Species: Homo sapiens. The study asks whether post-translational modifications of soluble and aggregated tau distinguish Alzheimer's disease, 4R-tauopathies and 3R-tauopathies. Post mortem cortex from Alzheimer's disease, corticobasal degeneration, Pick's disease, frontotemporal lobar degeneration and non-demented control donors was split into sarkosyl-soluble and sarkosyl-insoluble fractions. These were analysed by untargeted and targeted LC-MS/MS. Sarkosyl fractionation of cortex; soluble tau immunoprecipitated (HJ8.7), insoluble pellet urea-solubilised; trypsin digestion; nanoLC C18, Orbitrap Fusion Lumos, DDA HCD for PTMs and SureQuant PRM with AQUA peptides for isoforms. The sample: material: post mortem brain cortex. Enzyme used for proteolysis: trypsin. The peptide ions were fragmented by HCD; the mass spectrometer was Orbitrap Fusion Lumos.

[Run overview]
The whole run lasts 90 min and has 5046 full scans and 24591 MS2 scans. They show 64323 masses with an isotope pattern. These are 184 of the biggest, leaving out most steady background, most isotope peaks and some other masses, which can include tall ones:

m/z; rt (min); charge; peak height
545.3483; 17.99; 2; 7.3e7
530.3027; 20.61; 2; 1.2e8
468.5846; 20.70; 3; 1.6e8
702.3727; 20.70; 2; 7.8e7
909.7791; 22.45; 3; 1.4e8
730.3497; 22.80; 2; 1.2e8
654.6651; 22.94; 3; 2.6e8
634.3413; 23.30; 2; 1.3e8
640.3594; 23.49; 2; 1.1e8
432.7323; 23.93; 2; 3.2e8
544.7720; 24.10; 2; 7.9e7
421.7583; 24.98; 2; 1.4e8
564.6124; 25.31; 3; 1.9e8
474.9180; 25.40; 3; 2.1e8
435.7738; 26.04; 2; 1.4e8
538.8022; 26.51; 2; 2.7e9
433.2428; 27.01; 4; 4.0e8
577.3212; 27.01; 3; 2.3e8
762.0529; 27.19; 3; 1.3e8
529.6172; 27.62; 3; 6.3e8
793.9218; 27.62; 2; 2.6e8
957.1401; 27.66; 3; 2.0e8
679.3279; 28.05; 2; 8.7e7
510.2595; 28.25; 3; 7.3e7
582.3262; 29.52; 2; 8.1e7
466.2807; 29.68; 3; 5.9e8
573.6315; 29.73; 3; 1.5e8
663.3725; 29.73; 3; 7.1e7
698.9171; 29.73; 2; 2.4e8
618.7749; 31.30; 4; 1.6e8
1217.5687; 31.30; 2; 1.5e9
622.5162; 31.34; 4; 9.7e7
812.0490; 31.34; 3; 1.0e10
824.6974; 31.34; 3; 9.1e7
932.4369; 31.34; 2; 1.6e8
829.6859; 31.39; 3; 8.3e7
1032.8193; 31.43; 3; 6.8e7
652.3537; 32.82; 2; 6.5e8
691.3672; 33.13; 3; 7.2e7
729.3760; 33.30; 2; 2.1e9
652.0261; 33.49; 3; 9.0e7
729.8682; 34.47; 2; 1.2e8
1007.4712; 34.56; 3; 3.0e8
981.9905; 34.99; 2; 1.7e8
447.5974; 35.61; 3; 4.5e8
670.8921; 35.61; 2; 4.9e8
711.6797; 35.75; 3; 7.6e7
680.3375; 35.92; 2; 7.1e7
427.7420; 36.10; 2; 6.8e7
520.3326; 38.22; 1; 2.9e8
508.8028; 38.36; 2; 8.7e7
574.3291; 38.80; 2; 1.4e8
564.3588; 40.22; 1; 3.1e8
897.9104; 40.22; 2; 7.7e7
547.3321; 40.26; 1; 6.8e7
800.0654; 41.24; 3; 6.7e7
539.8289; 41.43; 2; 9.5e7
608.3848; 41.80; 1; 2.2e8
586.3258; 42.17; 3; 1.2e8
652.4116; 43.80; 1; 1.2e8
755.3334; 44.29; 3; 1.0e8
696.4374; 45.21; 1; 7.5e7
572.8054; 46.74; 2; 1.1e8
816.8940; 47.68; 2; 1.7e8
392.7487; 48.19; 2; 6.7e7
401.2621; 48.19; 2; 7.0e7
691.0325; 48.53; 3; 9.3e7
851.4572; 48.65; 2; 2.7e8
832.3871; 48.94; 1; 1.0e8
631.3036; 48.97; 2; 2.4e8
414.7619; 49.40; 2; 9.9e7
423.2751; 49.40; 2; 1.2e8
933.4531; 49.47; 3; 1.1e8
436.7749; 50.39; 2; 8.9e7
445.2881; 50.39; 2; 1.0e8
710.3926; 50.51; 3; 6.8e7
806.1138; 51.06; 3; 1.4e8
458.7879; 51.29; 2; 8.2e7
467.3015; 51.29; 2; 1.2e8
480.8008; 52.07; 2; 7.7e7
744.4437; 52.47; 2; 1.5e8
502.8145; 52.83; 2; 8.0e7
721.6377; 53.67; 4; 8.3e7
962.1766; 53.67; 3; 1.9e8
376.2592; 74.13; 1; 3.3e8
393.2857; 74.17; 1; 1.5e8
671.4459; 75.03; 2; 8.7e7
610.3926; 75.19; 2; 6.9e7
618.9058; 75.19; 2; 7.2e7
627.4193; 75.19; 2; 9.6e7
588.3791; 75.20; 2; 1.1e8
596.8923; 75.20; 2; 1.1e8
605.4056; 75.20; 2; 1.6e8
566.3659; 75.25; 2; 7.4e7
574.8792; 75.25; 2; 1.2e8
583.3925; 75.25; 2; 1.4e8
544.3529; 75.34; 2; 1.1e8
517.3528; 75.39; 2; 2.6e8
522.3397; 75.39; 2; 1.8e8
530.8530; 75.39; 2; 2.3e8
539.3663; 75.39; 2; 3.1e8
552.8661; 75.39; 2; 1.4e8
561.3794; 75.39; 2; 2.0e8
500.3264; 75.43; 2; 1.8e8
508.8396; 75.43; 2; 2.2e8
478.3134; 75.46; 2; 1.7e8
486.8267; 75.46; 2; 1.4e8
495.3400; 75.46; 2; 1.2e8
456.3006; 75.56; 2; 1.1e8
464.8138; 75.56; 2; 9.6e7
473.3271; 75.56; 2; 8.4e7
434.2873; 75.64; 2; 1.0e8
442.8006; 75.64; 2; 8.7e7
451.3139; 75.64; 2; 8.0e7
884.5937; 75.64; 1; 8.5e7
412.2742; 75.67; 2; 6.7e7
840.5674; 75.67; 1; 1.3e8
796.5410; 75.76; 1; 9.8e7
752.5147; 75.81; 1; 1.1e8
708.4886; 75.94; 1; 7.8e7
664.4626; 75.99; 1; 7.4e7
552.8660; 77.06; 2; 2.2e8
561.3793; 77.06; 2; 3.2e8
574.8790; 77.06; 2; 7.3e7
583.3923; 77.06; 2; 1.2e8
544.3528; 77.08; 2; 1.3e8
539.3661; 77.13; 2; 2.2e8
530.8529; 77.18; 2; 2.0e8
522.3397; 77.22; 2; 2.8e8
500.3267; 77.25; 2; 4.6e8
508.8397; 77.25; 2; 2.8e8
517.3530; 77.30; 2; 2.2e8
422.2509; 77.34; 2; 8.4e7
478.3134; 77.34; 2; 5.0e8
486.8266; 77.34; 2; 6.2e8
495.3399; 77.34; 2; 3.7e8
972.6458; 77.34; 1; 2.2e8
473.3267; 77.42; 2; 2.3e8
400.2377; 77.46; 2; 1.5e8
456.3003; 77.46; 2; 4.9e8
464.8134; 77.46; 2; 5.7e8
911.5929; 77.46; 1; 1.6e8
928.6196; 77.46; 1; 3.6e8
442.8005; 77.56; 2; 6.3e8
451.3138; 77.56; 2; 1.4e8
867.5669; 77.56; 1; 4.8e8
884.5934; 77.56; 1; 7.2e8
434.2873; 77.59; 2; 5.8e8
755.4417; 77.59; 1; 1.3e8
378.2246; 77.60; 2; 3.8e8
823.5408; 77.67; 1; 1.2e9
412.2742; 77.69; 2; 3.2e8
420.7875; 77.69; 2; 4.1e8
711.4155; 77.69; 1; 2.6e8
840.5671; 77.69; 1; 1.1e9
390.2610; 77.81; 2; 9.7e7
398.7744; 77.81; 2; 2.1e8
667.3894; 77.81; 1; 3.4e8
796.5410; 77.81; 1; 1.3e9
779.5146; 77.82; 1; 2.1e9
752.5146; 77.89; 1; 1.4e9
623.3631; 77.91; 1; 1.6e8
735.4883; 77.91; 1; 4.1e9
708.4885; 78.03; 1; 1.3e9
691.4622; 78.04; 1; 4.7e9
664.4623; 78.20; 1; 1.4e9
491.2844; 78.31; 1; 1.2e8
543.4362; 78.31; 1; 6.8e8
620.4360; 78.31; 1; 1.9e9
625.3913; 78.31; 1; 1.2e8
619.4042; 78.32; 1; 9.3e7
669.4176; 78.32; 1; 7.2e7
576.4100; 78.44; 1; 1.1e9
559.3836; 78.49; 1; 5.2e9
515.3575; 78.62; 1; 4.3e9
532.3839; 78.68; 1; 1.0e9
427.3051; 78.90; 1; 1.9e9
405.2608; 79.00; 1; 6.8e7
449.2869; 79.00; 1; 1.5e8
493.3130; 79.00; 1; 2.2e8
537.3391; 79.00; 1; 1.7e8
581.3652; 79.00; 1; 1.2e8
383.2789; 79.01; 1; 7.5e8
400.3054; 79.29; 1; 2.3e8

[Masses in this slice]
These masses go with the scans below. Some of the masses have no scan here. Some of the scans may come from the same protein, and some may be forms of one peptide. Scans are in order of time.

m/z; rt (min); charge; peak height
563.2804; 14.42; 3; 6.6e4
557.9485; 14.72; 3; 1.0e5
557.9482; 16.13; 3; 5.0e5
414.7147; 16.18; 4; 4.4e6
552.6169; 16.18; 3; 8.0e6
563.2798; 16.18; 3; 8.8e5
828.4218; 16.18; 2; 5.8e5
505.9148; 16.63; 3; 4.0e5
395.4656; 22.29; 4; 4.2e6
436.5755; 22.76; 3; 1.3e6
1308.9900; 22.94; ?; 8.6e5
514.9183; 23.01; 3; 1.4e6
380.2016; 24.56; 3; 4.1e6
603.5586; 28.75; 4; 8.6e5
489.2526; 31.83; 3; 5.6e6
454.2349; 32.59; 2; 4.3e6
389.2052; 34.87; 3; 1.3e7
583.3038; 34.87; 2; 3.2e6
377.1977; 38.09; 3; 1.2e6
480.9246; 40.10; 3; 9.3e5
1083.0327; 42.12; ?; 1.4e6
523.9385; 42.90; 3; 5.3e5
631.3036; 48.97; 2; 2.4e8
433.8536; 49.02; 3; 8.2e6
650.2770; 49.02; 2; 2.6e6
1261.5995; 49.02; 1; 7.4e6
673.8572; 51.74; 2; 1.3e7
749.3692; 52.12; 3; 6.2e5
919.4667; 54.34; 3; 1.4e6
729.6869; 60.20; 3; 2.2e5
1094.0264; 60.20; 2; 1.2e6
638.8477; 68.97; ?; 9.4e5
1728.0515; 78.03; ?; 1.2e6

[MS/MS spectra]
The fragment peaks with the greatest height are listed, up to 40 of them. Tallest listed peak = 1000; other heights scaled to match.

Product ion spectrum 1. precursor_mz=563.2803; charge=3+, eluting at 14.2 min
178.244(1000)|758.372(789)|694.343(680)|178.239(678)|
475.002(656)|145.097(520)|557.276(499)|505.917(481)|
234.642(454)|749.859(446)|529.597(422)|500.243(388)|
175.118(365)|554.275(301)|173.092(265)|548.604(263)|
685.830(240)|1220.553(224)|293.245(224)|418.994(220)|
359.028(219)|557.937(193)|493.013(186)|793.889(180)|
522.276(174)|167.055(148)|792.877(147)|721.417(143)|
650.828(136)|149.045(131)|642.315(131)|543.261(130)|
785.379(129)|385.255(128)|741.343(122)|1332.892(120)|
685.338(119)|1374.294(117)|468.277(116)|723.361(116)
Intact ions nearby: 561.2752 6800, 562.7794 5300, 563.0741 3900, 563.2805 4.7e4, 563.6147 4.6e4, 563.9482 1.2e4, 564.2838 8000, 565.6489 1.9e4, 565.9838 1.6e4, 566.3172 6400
Sequence: TAQSEETRVW[+31.9898]HRR (confidence 80%) / another sequence or form (confidence 20%)
Protein: Calcium/calmodulin-dependent protein kinase type II subunit alpha (CAMK2A, Q9UQM7), if the peptide is right
Ion assignments:
145.10,a2
173.09,b2
175.12,y1
234.64,y3++
468.28,y3
505.92,y11+++
529.60,y12+++
557.28,precursor-H2O+++
642.32,y9-NH3++
650.83,y9++
685.34,y10-H2O++
685.83,y10-NH3++
694.34,y10++
749.86,y11-NH3++
758.37,y11++
785.38,y12-NH3++
793.89,y12++
1220.55,b10

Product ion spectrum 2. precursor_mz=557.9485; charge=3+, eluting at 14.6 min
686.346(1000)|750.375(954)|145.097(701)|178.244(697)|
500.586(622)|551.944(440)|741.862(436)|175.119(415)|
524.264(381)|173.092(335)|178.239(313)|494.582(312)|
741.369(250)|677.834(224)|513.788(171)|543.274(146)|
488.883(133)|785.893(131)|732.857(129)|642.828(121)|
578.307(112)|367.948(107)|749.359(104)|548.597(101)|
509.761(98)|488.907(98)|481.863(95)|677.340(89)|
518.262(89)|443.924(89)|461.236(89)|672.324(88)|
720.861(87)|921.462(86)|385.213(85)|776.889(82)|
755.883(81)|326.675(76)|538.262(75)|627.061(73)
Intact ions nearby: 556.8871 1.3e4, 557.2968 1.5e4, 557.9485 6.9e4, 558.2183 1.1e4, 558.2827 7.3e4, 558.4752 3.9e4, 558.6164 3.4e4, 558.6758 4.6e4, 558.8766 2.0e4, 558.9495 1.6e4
Sequence: TAQSEETRVW[+15.9949]HRR (confidence 70%) / another sequence or form (confidence 30%)
Protein: Calcium/calmodulin-dependent protein kinase type II subunit alpha (CAMK2A, Q9UQM7), if the peptide is right
Ion assignments:
145.10,a2
173.09,b2
175.12,y1
385.21,y5++
500.59,y11+++
513.79,y7++
524.26,y12+++
551.94,precursor-H2O+++
578.31,y8++
642.83,y9++
677.34,y10-H2O++
677.83,y10-NH3++
686.35,y10++
741.37,y11-H2O++
741.86,y11-NH3++
749.36,b12++
750.38,y11++
776.89,y12-H2O++
785.89,y12++

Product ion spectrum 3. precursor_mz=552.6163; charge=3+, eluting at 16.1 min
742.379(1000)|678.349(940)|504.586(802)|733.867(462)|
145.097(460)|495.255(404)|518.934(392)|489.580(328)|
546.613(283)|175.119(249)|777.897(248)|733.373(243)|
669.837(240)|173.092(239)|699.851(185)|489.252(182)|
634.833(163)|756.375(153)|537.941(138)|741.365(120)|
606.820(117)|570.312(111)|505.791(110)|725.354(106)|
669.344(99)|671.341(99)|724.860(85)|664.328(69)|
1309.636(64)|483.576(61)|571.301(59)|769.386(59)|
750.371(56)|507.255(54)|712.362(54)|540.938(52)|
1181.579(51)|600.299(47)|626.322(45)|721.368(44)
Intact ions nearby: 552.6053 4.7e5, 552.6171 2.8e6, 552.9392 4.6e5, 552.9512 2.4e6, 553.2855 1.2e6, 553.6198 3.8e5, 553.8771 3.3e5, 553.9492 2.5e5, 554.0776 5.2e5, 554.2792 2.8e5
Sequence: TAQSEETRVWHRR (confidence 99%)
Protein: Calcium/calmodulin-dependent protein kinase type II subunit alpha (CAMK2A, Q9UQM7)
Ion assignments:
145.10,a2
173.09,b2
175.12,y1
495.26,y11+++
505.79,y7++
518.93,y12+++
546.61,precursor-H2O+++
570.31,y8++
626.32,y9-NH3++
634.83,y9++
669.34,y10-H2O++
669.84,y10-NH3++
678.35,y10++
733.37,y11-H2O++
733.87,y11-NH3++
741.37,b12++
742.38,y11++
769.39,y12-NH3++
777.90,y12++

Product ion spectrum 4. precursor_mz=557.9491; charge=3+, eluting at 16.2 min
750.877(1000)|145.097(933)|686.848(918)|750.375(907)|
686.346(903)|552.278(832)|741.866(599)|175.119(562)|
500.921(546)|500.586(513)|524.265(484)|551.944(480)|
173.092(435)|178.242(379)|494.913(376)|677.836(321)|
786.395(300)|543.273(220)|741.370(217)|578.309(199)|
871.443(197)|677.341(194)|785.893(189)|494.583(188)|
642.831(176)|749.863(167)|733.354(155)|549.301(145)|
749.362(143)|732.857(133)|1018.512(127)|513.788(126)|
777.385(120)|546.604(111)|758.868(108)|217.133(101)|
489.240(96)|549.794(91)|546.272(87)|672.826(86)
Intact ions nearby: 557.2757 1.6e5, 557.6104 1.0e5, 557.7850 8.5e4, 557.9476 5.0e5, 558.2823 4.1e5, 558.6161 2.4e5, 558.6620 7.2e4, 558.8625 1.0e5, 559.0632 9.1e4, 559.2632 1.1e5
Compared with scan 3, the neutral mass is about 16.00 Da heavier. Shared peaks include scan 3's b2 and y1. Moved by the same mass, divided by the ion's charge: scan 3's b12++ to 749.36, y7++ to 513.79, y8++ to 578.31, y9++ to 642.83, y10++ to 686.35.
Sequence: TAQSEETRVW[+15.9949]HRR (confidence 65%) / another sequence or form (confidence 35%)
Protein: Calcium/calmodulin-dependent protein kinase type II subunit alpha (CAMK2A, Q9UQM7), if the peptide is right
Ion assignments:
145.10,a2
173.09,b2
175.12,y1
500.59,y11+++
500.92,y11+++ M+1
513.79,y7++
524.27,y12+++
551.94,precursor-H2O+++
552.28,precursor-NH3+++
578.31,y8++
642.83,y9++
677.34,y10-H2O++
677.84,y10-NH3++
686.35,y10++
686.85,y10++ M+1
741.37,y11-H2O++
741.87,y11-NH3++
749.36,b12++
749.86,b12++ M+1
750.38,y11++
750.88,y11++ M+1
777.39,y12-NH3++
785.89,y12++
786.40,y12++ M+1

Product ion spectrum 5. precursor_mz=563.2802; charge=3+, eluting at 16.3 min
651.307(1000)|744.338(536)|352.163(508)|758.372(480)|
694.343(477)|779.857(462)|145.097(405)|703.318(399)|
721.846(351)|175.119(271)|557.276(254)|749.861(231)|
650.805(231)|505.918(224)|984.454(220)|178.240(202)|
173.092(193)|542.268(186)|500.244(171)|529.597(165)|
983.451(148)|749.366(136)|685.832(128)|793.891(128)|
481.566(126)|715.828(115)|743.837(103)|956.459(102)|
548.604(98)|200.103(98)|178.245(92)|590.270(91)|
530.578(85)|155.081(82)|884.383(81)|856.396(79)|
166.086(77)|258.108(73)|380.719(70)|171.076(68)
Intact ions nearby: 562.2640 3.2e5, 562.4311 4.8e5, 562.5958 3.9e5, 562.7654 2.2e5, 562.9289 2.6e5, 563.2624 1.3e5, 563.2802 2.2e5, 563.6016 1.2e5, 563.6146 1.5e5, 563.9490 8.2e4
Sequence: TAQSEETRVW[+31.9898]HRR (confidence 35%) / another sequence or form (confidence 65%)
Protein: Calcium/calmodulin-dependent protein kinase type II subunit alpha (CAMK2A, Q9UQM7), if the peptide is right
Ion assignments:
145.10,a2
155.08,b2-H2O
173.09,b2
175.12,y1
505.92,y11+++
529.60,y12+++
557.28,precursor-H2O+++
685.83,y10-NH3++
694.34,y10++
749.37,y11-H2O++
749.86,y11-NH3++
758.37,y11++
793.89,y12++

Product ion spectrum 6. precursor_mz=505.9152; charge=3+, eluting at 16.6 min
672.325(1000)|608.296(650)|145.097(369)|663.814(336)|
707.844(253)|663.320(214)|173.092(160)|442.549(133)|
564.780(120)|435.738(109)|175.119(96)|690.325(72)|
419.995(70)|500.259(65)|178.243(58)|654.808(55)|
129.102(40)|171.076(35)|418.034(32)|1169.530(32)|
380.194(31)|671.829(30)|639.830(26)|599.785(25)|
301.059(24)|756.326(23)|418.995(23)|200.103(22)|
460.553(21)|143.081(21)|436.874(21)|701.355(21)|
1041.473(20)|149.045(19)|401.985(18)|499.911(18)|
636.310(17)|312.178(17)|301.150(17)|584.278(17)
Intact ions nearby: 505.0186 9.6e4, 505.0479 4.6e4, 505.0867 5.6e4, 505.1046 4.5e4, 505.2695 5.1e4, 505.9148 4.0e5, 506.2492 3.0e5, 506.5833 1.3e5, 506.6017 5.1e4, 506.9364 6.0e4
Against scan 3, the neutral mass is about 140.10 Da lighter. The peaks in common include that scan's b2 and y1. Shifted by that mass, divided by the ion's charge: that scan's y7++ to 435.74 (y6++ here), y8++ to 500.26 (y7++ here), y9++ to 564.78 (y8++ here), y10++ to 608.30 (y9++ here), y11++ to 672.33 (y10++ here).
Sequence: TAQSEETRVW[+15.9949]HR (confidence 70%) / another sequence or form (confidence 30%)
Protein: Calcium/calmodulin-dependent protein kinase type II subunit alpha (CAMK2A, Q9UQM7), if the peptide is right
Ion assignments:
145.10,a2
173.09,b2
175.12,y1
200.10,AQ internal
301.15,b3
312.18,y2
435.74,y6++
499.91,precursor-H2O+++
500.26,y7++
564.78,y8++
599.79,y9-NH3++
608.30,y9++
663.32,y10-H2O++
663.81,y10-NH3++
672.33,y10++
707.84,y11++

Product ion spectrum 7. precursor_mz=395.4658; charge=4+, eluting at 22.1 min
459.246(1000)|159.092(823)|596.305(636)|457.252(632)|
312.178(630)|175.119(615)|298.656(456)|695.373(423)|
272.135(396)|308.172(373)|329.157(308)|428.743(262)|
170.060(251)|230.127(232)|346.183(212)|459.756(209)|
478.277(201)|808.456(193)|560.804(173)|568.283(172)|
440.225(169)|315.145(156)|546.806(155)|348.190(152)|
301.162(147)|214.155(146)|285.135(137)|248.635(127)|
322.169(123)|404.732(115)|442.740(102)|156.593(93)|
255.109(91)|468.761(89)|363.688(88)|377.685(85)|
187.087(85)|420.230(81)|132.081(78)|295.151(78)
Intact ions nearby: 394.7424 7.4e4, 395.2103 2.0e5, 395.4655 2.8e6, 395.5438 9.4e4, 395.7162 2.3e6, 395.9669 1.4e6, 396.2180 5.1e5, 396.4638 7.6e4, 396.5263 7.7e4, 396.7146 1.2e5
Sequence: RDGKWQIVHFHR (confidence 99%)
Protein: Calcium/calmodulin-dependent protein kinase type II subunit alpha (CAMK2A, Q9UQM7)
Ion assignments:
156.59,y2++
159.09,imm(W)
175.12,y1
230.13,y3++
255.11,b2-NH3
272.14,b2
285.14,HF internal
295.15,y2-NH3
298.66,y4++
301.16,a3
312.18,y2
315.15,WQ internal
322.17,b5++
329.16,b3
348.19,y5++
377.69,b6-NH3++
404.73,y6++
440.23,b4-NH3
442.74,b7++
457.25,b4
459.25,y3
468.76,y7++
478.28,QIVH internal
560.80,b9++
596.31,y4
695.37,y5
808.46,y6

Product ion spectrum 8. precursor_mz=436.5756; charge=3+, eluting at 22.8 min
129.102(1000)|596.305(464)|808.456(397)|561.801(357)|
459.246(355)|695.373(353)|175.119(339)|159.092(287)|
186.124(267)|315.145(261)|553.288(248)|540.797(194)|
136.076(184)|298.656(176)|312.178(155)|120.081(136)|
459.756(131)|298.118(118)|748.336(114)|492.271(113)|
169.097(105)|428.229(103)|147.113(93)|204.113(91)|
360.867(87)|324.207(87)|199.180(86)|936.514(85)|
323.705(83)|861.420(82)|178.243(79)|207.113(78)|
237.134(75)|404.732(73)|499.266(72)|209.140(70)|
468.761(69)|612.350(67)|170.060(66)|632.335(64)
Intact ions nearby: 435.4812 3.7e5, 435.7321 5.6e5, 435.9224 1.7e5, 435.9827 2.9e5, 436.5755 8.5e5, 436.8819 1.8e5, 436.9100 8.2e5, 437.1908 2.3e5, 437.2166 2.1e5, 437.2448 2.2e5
Against scan 7, the neutral mass is about 271.13 Da lighter. The peaks in common include that scan's y2, y3, y4, y4++, y5, y6, y6++ and y7++. Moved by the same mass: that scan's b4 to 186.12 (b2 here).
Sequence: GKWQIVHFHR (confidence 99%)
Protein: Calcium/calmodulin-dependent protein kinase type II subunit alpha (CAMK2A, Q9UQM7)
Ion assignments:
120.08,imm(F)
159.09,imm(W)
169.10,b2-NH3
175.12,y1
186.12,b2
209.14,VH-CO internal
237.13,VH internal
298.66,y4++
312.18,y2
315.15,WQ internal
404.73,y6++
428.23,WQI internal
459.25,y3
468.76,y7++
553.29,y8-NH3++
561.80,y8++
596.31,y4
695.37,y5
808.46,y6
936.51,y7

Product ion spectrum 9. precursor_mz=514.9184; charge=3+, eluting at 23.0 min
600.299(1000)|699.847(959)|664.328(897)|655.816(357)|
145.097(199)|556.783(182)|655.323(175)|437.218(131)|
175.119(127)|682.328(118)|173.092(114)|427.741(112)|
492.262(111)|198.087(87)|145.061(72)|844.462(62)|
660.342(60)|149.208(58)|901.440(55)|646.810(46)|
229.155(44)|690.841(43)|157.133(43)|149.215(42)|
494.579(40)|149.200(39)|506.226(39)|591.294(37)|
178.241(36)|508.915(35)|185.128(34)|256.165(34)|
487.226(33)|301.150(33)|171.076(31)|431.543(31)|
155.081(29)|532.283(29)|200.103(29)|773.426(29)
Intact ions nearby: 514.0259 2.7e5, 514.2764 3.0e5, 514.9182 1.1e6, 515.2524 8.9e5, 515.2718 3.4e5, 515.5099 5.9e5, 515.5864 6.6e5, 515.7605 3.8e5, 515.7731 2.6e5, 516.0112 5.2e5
Sequence: [+43.0058]-TAQSEETRVWHR (confidence 85%) / another sequence or form (confidence 15%)
Protein: Calcium/calmodulin-dependent protein kinase type II subunit alpha (CAMK2A, Q9UQM7)
Ion assignments:
145.06,b1
175.12,y1
198.09,b2-H2O
200.10,AQ internal
427.74,y6++
492.26,y7++
508.92,precursor-H2O+++
556.78,y8++
591.29,y9-H2O++
600.30,y9++
655.32,y10-H2O++
655.82,y10-NH3++
664.33,y10++
690.84,y11-H2O++
699.85,y11++

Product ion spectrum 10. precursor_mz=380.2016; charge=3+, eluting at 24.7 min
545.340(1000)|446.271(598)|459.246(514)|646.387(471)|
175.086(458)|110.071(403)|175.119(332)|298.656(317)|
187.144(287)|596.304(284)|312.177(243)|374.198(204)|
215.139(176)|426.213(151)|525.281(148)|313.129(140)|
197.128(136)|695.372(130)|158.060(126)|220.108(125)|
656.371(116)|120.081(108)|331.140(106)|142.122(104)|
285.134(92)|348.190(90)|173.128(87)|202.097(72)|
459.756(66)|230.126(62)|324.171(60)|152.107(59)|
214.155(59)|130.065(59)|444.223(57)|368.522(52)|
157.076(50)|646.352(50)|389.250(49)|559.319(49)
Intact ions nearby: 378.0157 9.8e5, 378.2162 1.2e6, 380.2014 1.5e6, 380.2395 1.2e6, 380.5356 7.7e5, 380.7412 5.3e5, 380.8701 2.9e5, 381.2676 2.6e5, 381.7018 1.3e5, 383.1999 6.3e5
Against scan 8, the neutral mass is about 169.12 Da lighter. Recurring here: that scan's y1, y2, y3, y4, y4++ and y5.
Sequence: W[+15.9949]QIVHFHR (confidence 65%) / QW[+15.9949]IVHFHR (confidence 5%) / another sequence or form (confidence 30%)
Protein: Calcium/calmodulin-dependent protein kinase type II subunit alpha (CAMK2A, Q9UQM7), if the peptide is right
Ion assignments under the best match:
110.07,imm(H)
120.08,imm(F)
175.09,a1
175.12,y1
230.13,y3++
285.13,HF internal
298.66,y4++
312.18,y2
313.13,b2-H2O
331.14,b2
348.19,y5++
374.20,precursor-H2O+++
426.21,b3-H2O
444.22,b3
459.25,y3
525.28,b4-H2O
596.30,y4
695.37,y5

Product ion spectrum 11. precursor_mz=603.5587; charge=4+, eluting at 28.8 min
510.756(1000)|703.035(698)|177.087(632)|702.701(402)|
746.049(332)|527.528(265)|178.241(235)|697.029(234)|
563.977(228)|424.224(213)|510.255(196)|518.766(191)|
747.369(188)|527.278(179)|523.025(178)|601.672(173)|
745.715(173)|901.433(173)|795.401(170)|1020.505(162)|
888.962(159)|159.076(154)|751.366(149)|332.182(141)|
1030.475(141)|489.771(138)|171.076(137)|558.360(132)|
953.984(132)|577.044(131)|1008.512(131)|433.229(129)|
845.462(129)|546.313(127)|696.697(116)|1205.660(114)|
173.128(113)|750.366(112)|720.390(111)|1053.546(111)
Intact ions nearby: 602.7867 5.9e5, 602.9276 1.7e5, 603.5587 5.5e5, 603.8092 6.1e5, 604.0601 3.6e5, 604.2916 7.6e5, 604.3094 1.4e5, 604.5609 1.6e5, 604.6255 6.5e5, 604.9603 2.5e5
Sequence: NSKPVHTTILNPHIHLMGDESA (confidence 90%)
Protein: Calcium/calmodulin-dependent protein kinase type II subunit alpha (CAMK2A, Q9UQM7)
Ion assignments:
159.08,y2-H2O
177.09,y2
332.18,b6++
424.22,b8-H2O++
433.23,b8++
489.77,b9++
546.31,b10++
563.98,b15+++
601.67,b16+++
702.70,b19+++
703.04,b19+++ M+1
720.39,b13++
745.72,b20+++
746.05,b20+++ M+1
845.46,b15++
1053.55,b19++
1205.66,b11

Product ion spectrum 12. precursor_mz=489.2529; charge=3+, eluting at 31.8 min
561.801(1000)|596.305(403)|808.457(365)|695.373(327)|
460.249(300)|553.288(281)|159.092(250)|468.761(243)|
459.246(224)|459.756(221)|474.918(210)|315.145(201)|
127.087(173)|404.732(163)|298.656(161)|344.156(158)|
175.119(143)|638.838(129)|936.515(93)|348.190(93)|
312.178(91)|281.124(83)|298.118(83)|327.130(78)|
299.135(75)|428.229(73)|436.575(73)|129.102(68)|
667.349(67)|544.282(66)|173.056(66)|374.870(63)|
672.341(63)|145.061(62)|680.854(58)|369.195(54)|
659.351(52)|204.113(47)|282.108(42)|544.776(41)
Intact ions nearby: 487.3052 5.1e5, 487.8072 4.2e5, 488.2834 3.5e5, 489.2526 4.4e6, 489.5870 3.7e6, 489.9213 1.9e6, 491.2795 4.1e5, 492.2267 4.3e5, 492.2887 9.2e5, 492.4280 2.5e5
Against scan 7, the neutral mass is about 113.10 Da lighter. Shared peaks include that scan's y3, y4, y4++, y5, y5++, y6, y6++ and y7++. Moved by the same mass: that scan's b4 to 344.16 (b3 here).
Sequence: DGK[+43.0058]WQIVHFHR (confidence 75%) / [+43.0058]-DGKWQIVHFHR (confidence 15%)
Protein: Calcium/calmodulin-dependent protein kinase type II subunit alpha (CAMK2A, Q9UQM7)
Ion assignments under the best match:
145.06,a2
159.09,imm(W)
173.06,b2
175.12,y1
298.66,y4++
312.18,y2
315.15,WQ internal
327.13,b3-NH3
344.16,b3
348.19,y5++
374.87,y8+++
404.73,y6++
428.23,WQI internal
459.25,y3
460.25,y7-NH3++
468.76,y7++
553.29,y8-NH3++
561.80,y8++
596.31,y4
638.84,y9-NH3++
667.35,y10-NH3++
695.37,y5
808.46,y6
936.52,y7

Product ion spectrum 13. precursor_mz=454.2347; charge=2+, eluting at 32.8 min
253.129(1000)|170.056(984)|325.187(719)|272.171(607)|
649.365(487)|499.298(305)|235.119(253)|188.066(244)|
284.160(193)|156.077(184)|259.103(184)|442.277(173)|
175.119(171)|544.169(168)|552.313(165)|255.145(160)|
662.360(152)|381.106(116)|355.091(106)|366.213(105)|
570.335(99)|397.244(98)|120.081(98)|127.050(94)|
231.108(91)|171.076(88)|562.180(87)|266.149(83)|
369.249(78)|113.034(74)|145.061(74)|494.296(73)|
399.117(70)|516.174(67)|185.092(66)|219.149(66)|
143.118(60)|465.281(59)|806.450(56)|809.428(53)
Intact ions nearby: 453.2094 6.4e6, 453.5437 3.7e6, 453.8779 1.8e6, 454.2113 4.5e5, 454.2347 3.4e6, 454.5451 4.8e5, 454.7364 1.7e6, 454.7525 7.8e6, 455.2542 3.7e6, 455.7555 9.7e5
Sequence: [+43.0058]-SGAPSVLPH (confidence 90%)
Protein: Calcium/calmodulin-dependent protein kinase type II subunit alpha (CAMK2A, Q9UQM7)
Ion assignments:
156.08,y1
170.06,b2-H2O
185.09,PS internal
188.07,b2
231.11,a3
235.12,y2-H2O
253.13,y2
259.10,b3
266.15,PSV-H2O internal
284.16,PSV internal
325.19,y6++
366.21,y3
397.24,PSVL internal
465.28,y4
494.30,PSVLP internal
552.31,y5
649.37,y6

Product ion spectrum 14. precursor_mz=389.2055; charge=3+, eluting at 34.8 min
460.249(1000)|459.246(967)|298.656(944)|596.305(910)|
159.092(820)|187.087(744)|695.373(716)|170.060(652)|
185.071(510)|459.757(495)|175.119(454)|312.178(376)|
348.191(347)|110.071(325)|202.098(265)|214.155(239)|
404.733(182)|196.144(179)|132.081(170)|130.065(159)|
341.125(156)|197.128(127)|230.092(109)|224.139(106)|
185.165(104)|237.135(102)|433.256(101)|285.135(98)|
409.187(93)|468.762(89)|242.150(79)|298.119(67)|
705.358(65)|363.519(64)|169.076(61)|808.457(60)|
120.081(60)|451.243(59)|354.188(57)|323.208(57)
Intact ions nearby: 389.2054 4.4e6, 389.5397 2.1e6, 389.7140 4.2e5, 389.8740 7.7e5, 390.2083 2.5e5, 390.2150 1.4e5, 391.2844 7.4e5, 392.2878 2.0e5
Compared with scan 8, this peptide measures about 142.11 Da lighter. Shared peaks include scan 8's y2, y3, y4, y4++, y5, y6, y6++ and y7++.
Sequence: [+43.0058]-WQIVHFHR (confidence 85%) / another sequence or form (confidence 15%)
Protein: Calcium/calmodulin-dependent protein kinase type II subunit alpha (CAMK2A, Q9UQM7)
Ion assignments:
110.07,imm(H)
120.08,imm(F)
159.09,imm(W)
175.12,y1
202.10,a1
214.16,QI-CO internal
230.09,b1
237.14,VH internal
242.15,QI internal
285.14,HF internal
298.66,y4++
312.18,y2
341.13,b2-NH3
348.19,y5++
354.19,b5++
404.73,y6++
459.25,y3
460.25,y7-NH3++
468.76,y7++
596.31,y4
695.37,y5
808.46,y6

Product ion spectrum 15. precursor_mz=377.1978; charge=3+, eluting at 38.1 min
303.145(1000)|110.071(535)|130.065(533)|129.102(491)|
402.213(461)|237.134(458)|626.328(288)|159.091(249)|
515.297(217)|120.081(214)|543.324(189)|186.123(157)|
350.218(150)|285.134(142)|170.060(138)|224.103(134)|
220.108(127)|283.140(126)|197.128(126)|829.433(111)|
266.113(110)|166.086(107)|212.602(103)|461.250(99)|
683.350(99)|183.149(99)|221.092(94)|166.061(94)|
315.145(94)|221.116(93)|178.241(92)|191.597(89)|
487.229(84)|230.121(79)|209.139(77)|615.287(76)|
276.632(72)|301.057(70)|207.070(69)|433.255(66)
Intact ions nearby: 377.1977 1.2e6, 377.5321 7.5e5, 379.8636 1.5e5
Sequence: DGKWQIVHF (confidence 99%)
Protein: Calcium/calmodulin-dependent protein kinase type II subunit alpha (CAMK2A, Q9UQM7)
Ion assignments:
110.07,imm(H)
120.08,imm(F)
159.09,imm(W)
166.09,y1
186.12,GK internal
209.14,VH-CO internal
237.13,VH internal
283.14,b3-H2O
285.13,y2-H2O
303.15,y2
315.15,WQ internal
350.22,IVH internal
402.21,y3
487.23,b4
515.30,y4
615.29,b5
626.33,y5-NH3
829.43,y6

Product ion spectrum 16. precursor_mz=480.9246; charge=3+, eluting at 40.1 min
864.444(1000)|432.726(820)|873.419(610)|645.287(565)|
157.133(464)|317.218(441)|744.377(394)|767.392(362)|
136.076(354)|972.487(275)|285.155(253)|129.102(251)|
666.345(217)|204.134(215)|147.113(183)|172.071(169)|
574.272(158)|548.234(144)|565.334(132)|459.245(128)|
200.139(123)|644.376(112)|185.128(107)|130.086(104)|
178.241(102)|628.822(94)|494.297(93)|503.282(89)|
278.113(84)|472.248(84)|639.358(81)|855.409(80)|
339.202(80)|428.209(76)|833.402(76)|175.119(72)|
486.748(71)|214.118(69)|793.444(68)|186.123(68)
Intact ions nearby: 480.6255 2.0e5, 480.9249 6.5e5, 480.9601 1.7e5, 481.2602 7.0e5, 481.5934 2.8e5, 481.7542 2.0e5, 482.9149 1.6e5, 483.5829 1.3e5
Sequence: ALGNLVEGLDFHR (confidence 99%)
Protein: Calcium/calmodulin-dependent protein kinase type II subunit alpha (CAMK2A, Q9UQM7)
Ion assignments:
157.13,a2
175.12,y1
185.13,b2
285.16,LGN internal
428.21,y7-H2O++
459.25,y3
486.75,y8++
574.27,y4
628.82,y11++
744.38,y6
855.41,y7-H2O
873.42,y7
972.49,y8

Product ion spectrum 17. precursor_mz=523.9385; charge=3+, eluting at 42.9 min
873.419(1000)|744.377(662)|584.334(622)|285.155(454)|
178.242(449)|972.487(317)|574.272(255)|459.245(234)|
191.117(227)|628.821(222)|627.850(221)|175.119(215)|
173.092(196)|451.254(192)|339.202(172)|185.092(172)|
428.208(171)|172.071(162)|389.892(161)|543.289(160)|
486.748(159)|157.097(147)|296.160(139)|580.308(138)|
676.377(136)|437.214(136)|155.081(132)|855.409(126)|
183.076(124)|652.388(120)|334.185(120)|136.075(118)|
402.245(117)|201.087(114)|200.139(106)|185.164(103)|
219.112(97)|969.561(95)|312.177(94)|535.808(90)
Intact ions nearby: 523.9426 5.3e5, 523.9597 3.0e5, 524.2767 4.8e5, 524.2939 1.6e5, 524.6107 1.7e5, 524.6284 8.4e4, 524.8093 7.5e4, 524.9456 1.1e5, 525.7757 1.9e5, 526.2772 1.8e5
Relative to scan 16, the neutral mass is about 129.04 Da heavier. Shared peaks include that scan's y1, y3, y4, y6, y7, y8, y8++ and y11++.
Sequence: EALGNLVEGLDFHR (confidence 99%)
Protein: Calcium/calmodulin-dependent protein kinase type II subunit alpha (CAMK2A, Q9UQM7)
Ion assignments:
172.07,GN internal
173.09,a2
175.12,y1
183.08,b2-H2O
201.09,b2
285.16,LGN internal
296.16,b3-H2O
312.18,y2
428.21,y7-H2O++
437.21,y7++
459.25,y3
486.75,y8++
543.29,y9++
574.27,y4
580.31,b6-H2O
628.82,y11++
744.38,y6
855.41,y7-H2O
873.42,y7
972.49,y8

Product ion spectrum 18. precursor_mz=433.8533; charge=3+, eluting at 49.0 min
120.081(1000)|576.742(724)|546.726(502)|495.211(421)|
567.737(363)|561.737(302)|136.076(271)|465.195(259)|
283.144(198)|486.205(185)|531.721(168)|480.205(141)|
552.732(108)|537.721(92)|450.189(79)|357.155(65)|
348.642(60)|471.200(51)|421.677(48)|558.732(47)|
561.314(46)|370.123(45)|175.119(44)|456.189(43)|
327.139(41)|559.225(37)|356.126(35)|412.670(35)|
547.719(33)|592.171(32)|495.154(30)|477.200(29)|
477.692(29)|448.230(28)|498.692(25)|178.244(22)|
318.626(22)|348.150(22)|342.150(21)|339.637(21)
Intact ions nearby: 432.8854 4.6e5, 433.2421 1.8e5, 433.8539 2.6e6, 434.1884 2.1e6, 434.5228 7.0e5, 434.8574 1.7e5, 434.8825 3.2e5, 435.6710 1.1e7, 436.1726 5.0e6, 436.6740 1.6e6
Sequence: FYFENLWSR with a calcium ion in place of two protons (+37.947 Da); the site is not settled (confidence 90%)
Protein: Calcium/calmodulin-dependent protein kinase type II subunit alpha (CAMK2A, Q9UQM7)
Ion assignments:
120.08,imm(F)
136.08,imm(Y)
175.12,y1
283.14,a2
412.67,y6-H2O++
421.68,y6++
448.23,y3
486.21,y7-H2O++
495.21,y7++
561.31,y4
567.74,y8-H2O++
576.74,y8++
592.17,YFE[+37.9469]N internal

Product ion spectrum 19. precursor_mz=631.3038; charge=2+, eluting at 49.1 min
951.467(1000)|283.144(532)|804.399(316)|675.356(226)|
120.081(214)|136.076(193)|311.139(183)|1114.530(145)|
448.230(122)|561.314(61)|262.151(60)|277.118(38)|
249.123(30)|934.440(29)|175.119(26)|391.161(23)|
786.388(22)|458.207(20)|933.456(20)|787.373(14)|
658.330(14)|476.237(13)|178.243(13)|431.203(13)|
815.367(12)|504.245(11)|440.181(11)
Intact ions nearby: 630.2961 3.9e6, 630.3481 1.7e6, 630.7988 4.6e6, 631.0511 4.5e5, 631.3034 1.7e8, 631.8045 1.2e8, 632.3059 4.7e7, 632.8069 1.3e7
Relative to scan 18, the neutral mass is about 37.95 Da lighter. Recurring here: that scan's y1, y3 and y4. Shifted by that mass, divided by the ion's charge: that scan's y7++ to 476.24.
Sequence: FYFENLWSR (confidence 99%)
Protein: Calcium/calmodulin-dependent protein kinase type II subunit alpha (CAMK2A, Q9UQM7)
Ion assignments:
120.08,imm(F)
136.08,imm(Y)
175.12,y1
249.12,FE-CO internal
262.15,y2
277.12,FE internal
283.14,a2
311.14,b2
391.16,FEN internal
431.20,y3-NH3
440.18,YFE internal
448.23,y3
458.21,b3
476.24,y7++
504.25,FENL internal
561.31,y4
658.33,y5-NH3
675.36,y5
786.39,y6-H2O
787.37,y6-NH3
804.40,y6
933.46,y7-H2O
934.44,y7-NH3
951.47,y7
1114.53,y8

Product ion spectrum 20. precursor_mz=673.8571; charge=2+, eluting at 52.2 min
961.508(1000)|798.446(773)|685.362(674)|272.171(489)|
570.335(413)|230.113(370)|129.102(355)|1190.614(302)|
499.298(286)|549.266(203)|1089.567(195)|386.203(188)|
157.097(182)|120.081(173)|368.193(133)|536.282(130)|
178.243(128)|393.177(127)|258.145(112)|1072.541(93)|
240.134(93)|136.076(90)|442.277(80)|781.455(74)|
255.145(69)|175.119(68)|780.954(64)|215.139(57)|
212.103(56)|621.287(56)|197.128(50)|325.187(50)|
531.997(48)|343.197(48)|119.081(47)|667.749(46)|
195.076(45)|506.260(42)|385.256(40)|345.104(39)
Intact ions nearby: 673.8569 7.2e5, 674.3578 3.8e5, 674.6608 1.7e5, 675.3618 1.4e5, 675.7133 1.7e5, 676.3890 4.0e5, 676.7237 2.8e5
Sequence: [+43.0058]-ITQYLDAGGIPR (confidence 90%)
Protein: Calcium/calmodulin-dependent protein kinase type II subunit alpha (CAMK2A, Q9UQM7)
Ion assignments:
129.10,a1
136.08,imm(Y)
157.10,b1
175.12,y1
212.10,TQ-H2O internal
230.11,TQ internal
240.13,b2-H2O
255.15,y2-NH3
258.15,b2
272.17,y2
325.19,GGIP internal
368.19,b3-H2O
385.26,y3
386.20,b3
393.18,TQY internal
442.28,y4
499.30,y5
506.26,TQYL internal
536.28,y10-H2O++
549.27,b4
570.34,y6
685.36,y7
798.45,y8
961.51,y9
1072.54,y10-NH3
1089.57,y10
1190.61,y11

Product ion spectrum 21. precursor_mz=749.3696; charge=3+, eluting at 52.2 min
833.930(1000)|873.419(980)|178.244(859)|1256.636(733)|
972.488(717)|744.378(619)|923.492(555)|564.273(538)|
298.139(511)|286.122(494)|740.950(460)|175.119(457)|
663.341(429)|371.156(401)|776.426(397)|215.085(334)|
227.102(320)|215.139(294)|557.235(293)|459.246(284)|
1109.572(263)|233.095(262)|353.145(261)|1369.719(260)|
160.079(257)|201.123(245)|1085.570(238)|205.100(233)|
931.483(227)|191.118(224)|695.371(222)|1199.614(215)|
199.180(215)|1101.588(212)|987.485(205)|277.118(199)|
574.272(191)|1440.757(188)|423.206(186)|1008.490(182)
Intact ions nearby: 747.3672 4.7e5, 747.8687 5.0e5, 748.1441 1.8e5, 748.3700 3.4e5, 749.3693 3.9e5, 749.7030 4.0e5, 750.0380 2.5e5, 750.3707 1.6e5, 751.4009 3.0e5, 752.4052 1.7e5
Relative to scan 17, the neutral mass is about 676.29 Da heavier. The peaks in common include that scan's y1, y3, y4, y6, y7 and y8.
Sequence: MTAFEPEALGNLVEGLDFHR (confidence 99%)
Protein: Calcium/calmodulin-dependent protein kinase type II subunit alpha (CAMK2A, Q9UQM7)
Ion assignments:
175.12,y1
205.10,a2
215.09,b2-H2O
227.10,EP internal
233.10,b2
277.12,FE internal
286.12,b3-H2O
298.14,PEA internal
459.25,y3
574.27,y4
744.38,y6
833.93,y15++
873.42,y7
972.49,y8
1085.57,y9
1199.61,y10
1256.64,y11
1369.72,y12
1440.76,y13

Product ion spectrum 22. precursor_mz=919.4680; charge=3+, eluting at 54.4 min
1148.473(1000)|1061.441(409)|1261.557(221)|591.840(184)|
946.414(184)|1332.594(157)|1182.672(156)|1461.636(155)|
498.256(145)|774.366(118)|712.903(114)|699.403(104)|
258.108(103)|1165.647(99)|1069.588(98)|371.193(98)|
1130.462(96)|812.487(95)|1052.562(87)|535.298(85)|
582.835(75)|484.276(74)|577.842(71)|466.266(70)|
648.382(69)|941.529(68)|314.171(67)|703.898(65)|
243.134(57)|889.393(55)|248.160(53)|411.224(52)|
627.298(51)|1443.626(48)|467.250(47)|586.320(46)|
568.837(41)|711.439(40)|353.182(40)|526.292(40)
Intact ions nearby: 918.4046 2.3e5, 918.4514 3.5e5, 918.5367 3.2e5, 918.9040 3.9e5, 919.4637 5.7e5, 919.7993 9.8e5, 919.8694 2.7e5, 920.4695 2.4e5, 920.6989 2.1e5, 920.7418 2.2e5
Sequence: QEIIKVTEQLIEAISN[+0.9840]GDFESYTK (confidence 99%)
Protein: Calcium/calmodulin-dependent protein kinase type II subunit alpha (CAMK2A, Q9UQM7)
Ion assignments:
243.13,EI internal
248.16,y2
258.11,b2
314.17,IEA internal
353.18,b3-H2O
371.19,b3
411.22,y3
466.27,b4-H2O
467.25,b4-NH3
484.28,b4
498.26,y4
526.29,b9-H2O++
535.30,b9++
582.84,b10-H2O++
591.84,b10++
627.30,y5
648.38,b11++
703.90,b12-H2O++
711.44,b6
712.90,b12++
774.37,y6
812.49,b7
889.39,y7
941.53,b8
946.41,y8
1052.56,b9-NH3
1061.44,y9
1069.59,b9
1130.46,y10-H2O
1148.47,y10
1165.65,b10-NH3
1182.67,b10
1261.56,y11
1332.59,y12
1443.63,y13-H2O
1461.64,y13

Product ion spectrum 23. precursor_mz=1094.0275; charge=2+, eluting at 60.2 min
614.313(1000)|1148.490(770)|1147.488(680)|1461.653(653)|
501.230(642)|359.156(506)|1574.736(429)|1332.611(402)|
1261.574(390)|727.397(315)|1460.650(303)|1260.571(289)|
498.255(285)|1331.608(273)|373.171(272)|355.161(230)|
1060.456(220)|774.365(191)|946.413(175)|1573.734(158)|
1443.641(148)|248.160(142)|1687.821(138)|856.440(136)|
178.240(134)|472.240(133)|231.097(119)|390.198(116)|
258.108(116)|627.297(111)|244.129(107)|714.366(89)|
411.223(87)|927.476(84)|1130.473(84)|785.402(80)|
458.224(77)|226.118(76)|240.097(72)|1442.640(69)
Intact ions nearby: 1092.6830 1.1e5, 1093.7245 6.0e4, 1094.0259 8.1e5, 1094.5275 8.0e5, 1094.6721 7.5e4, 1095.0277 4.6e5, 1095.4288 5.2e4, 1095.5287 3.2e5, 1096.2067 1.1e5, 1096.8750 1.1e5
Compared with scan 22, this peptide measures about 569.34 Da lighter. Shared peaks include that scan's y2, y3, y4, y5, y6 and y8.
Sequence: [+43.0058]-VTEQLIEAISNGDFESYTK (confidence 90%)
Protein: Calcium/calmodulin-dependent protein kinase type II subunit alpha (CAMK2A, Q9UQM7)
Ion assignments:
226.12,b2-H2O
231.10,TE internal
240.10,EQ-H2O internal
244.13,b2
248.16,y2
258.11,EQ internal
355.16,b3-H2O
359.16,TEQ internal
373.17,b3
411.22,y3
472.24,TEQL internal
498.26,y4
501.23,b4
614.31,b5
627.30,y5
727.40,b6
774.37,y6
856.44,b7
927.48,b8
946.41,y8
1060.46,y9
1147.49,y10
1148.49,y10 M+1
1260.57,y11
1261.57,y11 M+1
1331.61,y12
1332.61,y12 M+1
1442.64,y13-H2O
1460.65,y13
1573.73,y14

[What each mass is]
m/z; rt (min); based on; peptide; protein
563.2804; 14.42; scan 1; TAQSEETRVW[+31.9898]HRR (uncertain); CAMK2A, if the peptide is right
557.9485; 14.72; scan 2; TAQSEETRVW[+15.9949]HRR (uncertain); CAMK2A, if the peptide is right
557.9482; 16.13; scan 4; TAQSEETRVW[+15.9949]HRR (uncertain); CAMK2A, if the peptide is right
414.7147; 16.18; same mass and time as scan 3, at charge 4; TAQSEETRVWHRR; CAMK2A
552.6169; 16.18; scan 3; TAQSEETRVWHRR; CAMK2A
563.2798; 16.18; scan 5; TAQSEETRVW[+31.9898]HRR (only a guess); CAMK2A, if the peptide is right
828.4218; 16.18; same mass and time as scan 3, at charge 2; TAQSEETRVWHRR; CAMK2A
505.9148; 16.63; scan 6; TAQSEETRVW[+15.9949]HR (uncertain); CAMK2A, if the peptide is right
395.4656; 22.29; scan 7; RDGKWQIVHFHR; CAMK2A
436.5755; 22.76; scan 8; GKWQIVHFHR; CAMK2A
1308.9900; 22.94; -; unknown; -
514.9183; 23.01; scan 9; [+43.0058]-TAQSEETRVWHR; CAMK2A
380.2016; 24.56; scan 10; W[+15.9949]QIVHFHR (uncertain); CAMK2A, if the peptide is right
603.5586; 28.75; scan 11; NSKPVHTTILNPHIHLMGDESA; CAMK2A
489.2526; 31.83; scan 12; DGK[+43.0058]WQIVHFHR (site uncertain); CAMK2A
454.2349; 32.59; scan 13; [+43.0058]-SGAPSVLPH; CAMK2A
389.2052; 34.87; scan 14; [+43.0058]-WQIVHFHR; CAMK2A
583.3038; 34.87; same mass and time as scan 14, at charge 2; [+43.0058]-WQIVHFHR; CAMK2A
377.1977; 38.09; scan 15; DGKWQIVHF; CAMK2A
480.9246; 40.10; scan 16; ALGNLVEGLDFHR; CAMK2A
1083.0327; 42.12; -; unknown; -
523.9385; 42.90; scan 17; EALGNLVEGLDFHR; CAMK2A
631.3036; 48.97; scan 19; FYFENLWSR; CAMK2A
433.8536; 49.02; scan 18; FYFENLWSR plus a calcium ion in place of two protons (+37.947 Da), site not determined; CAMK2A
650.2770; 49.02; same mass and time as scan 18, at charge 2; FYFENLWSR, carrying a calcium ion in place of two protons (+37.947 Da) at an undetermined site; CAMK2A
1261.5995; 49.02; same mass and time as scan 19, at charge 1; FYFENLWSR; CAMK2A
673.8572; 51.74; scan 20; [+43.0058]-ITQYLDAGGIPR; CAMK2A
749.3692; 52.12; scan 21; MTAFEPEALGNLVEGLDFHR; CAMK2A
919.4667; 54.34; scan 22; QEIIKVTEQLIEAISN[+0.9840]GDFESYTK; CAMK2A
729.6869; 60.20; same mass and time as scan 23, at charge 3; [+43.0058]-VTEQLIEAISNGDFESYTK; CAMK2A
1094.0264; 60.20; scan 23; [+43.0058]-VTEQLIEAISNGDFESYTK; CAMK2A
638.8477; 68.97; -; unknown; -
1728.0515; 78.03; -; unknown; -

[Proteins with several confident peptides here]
- Scans 3, 7, 8, 9, 11, 12, 13, 14, 15, 16, 17, 18, 19, 20, 21, 22 and 23: 16 peptides of Calcium/calmodulin-dependent protein kinase type II subunit alpha (CAMK2A, Q9UQM7). These scans cover residues 348-371, 377-427 and 434-478 of its 478 residues. Scans 1, 2, 4, 5, 6 and 10 may belong here too.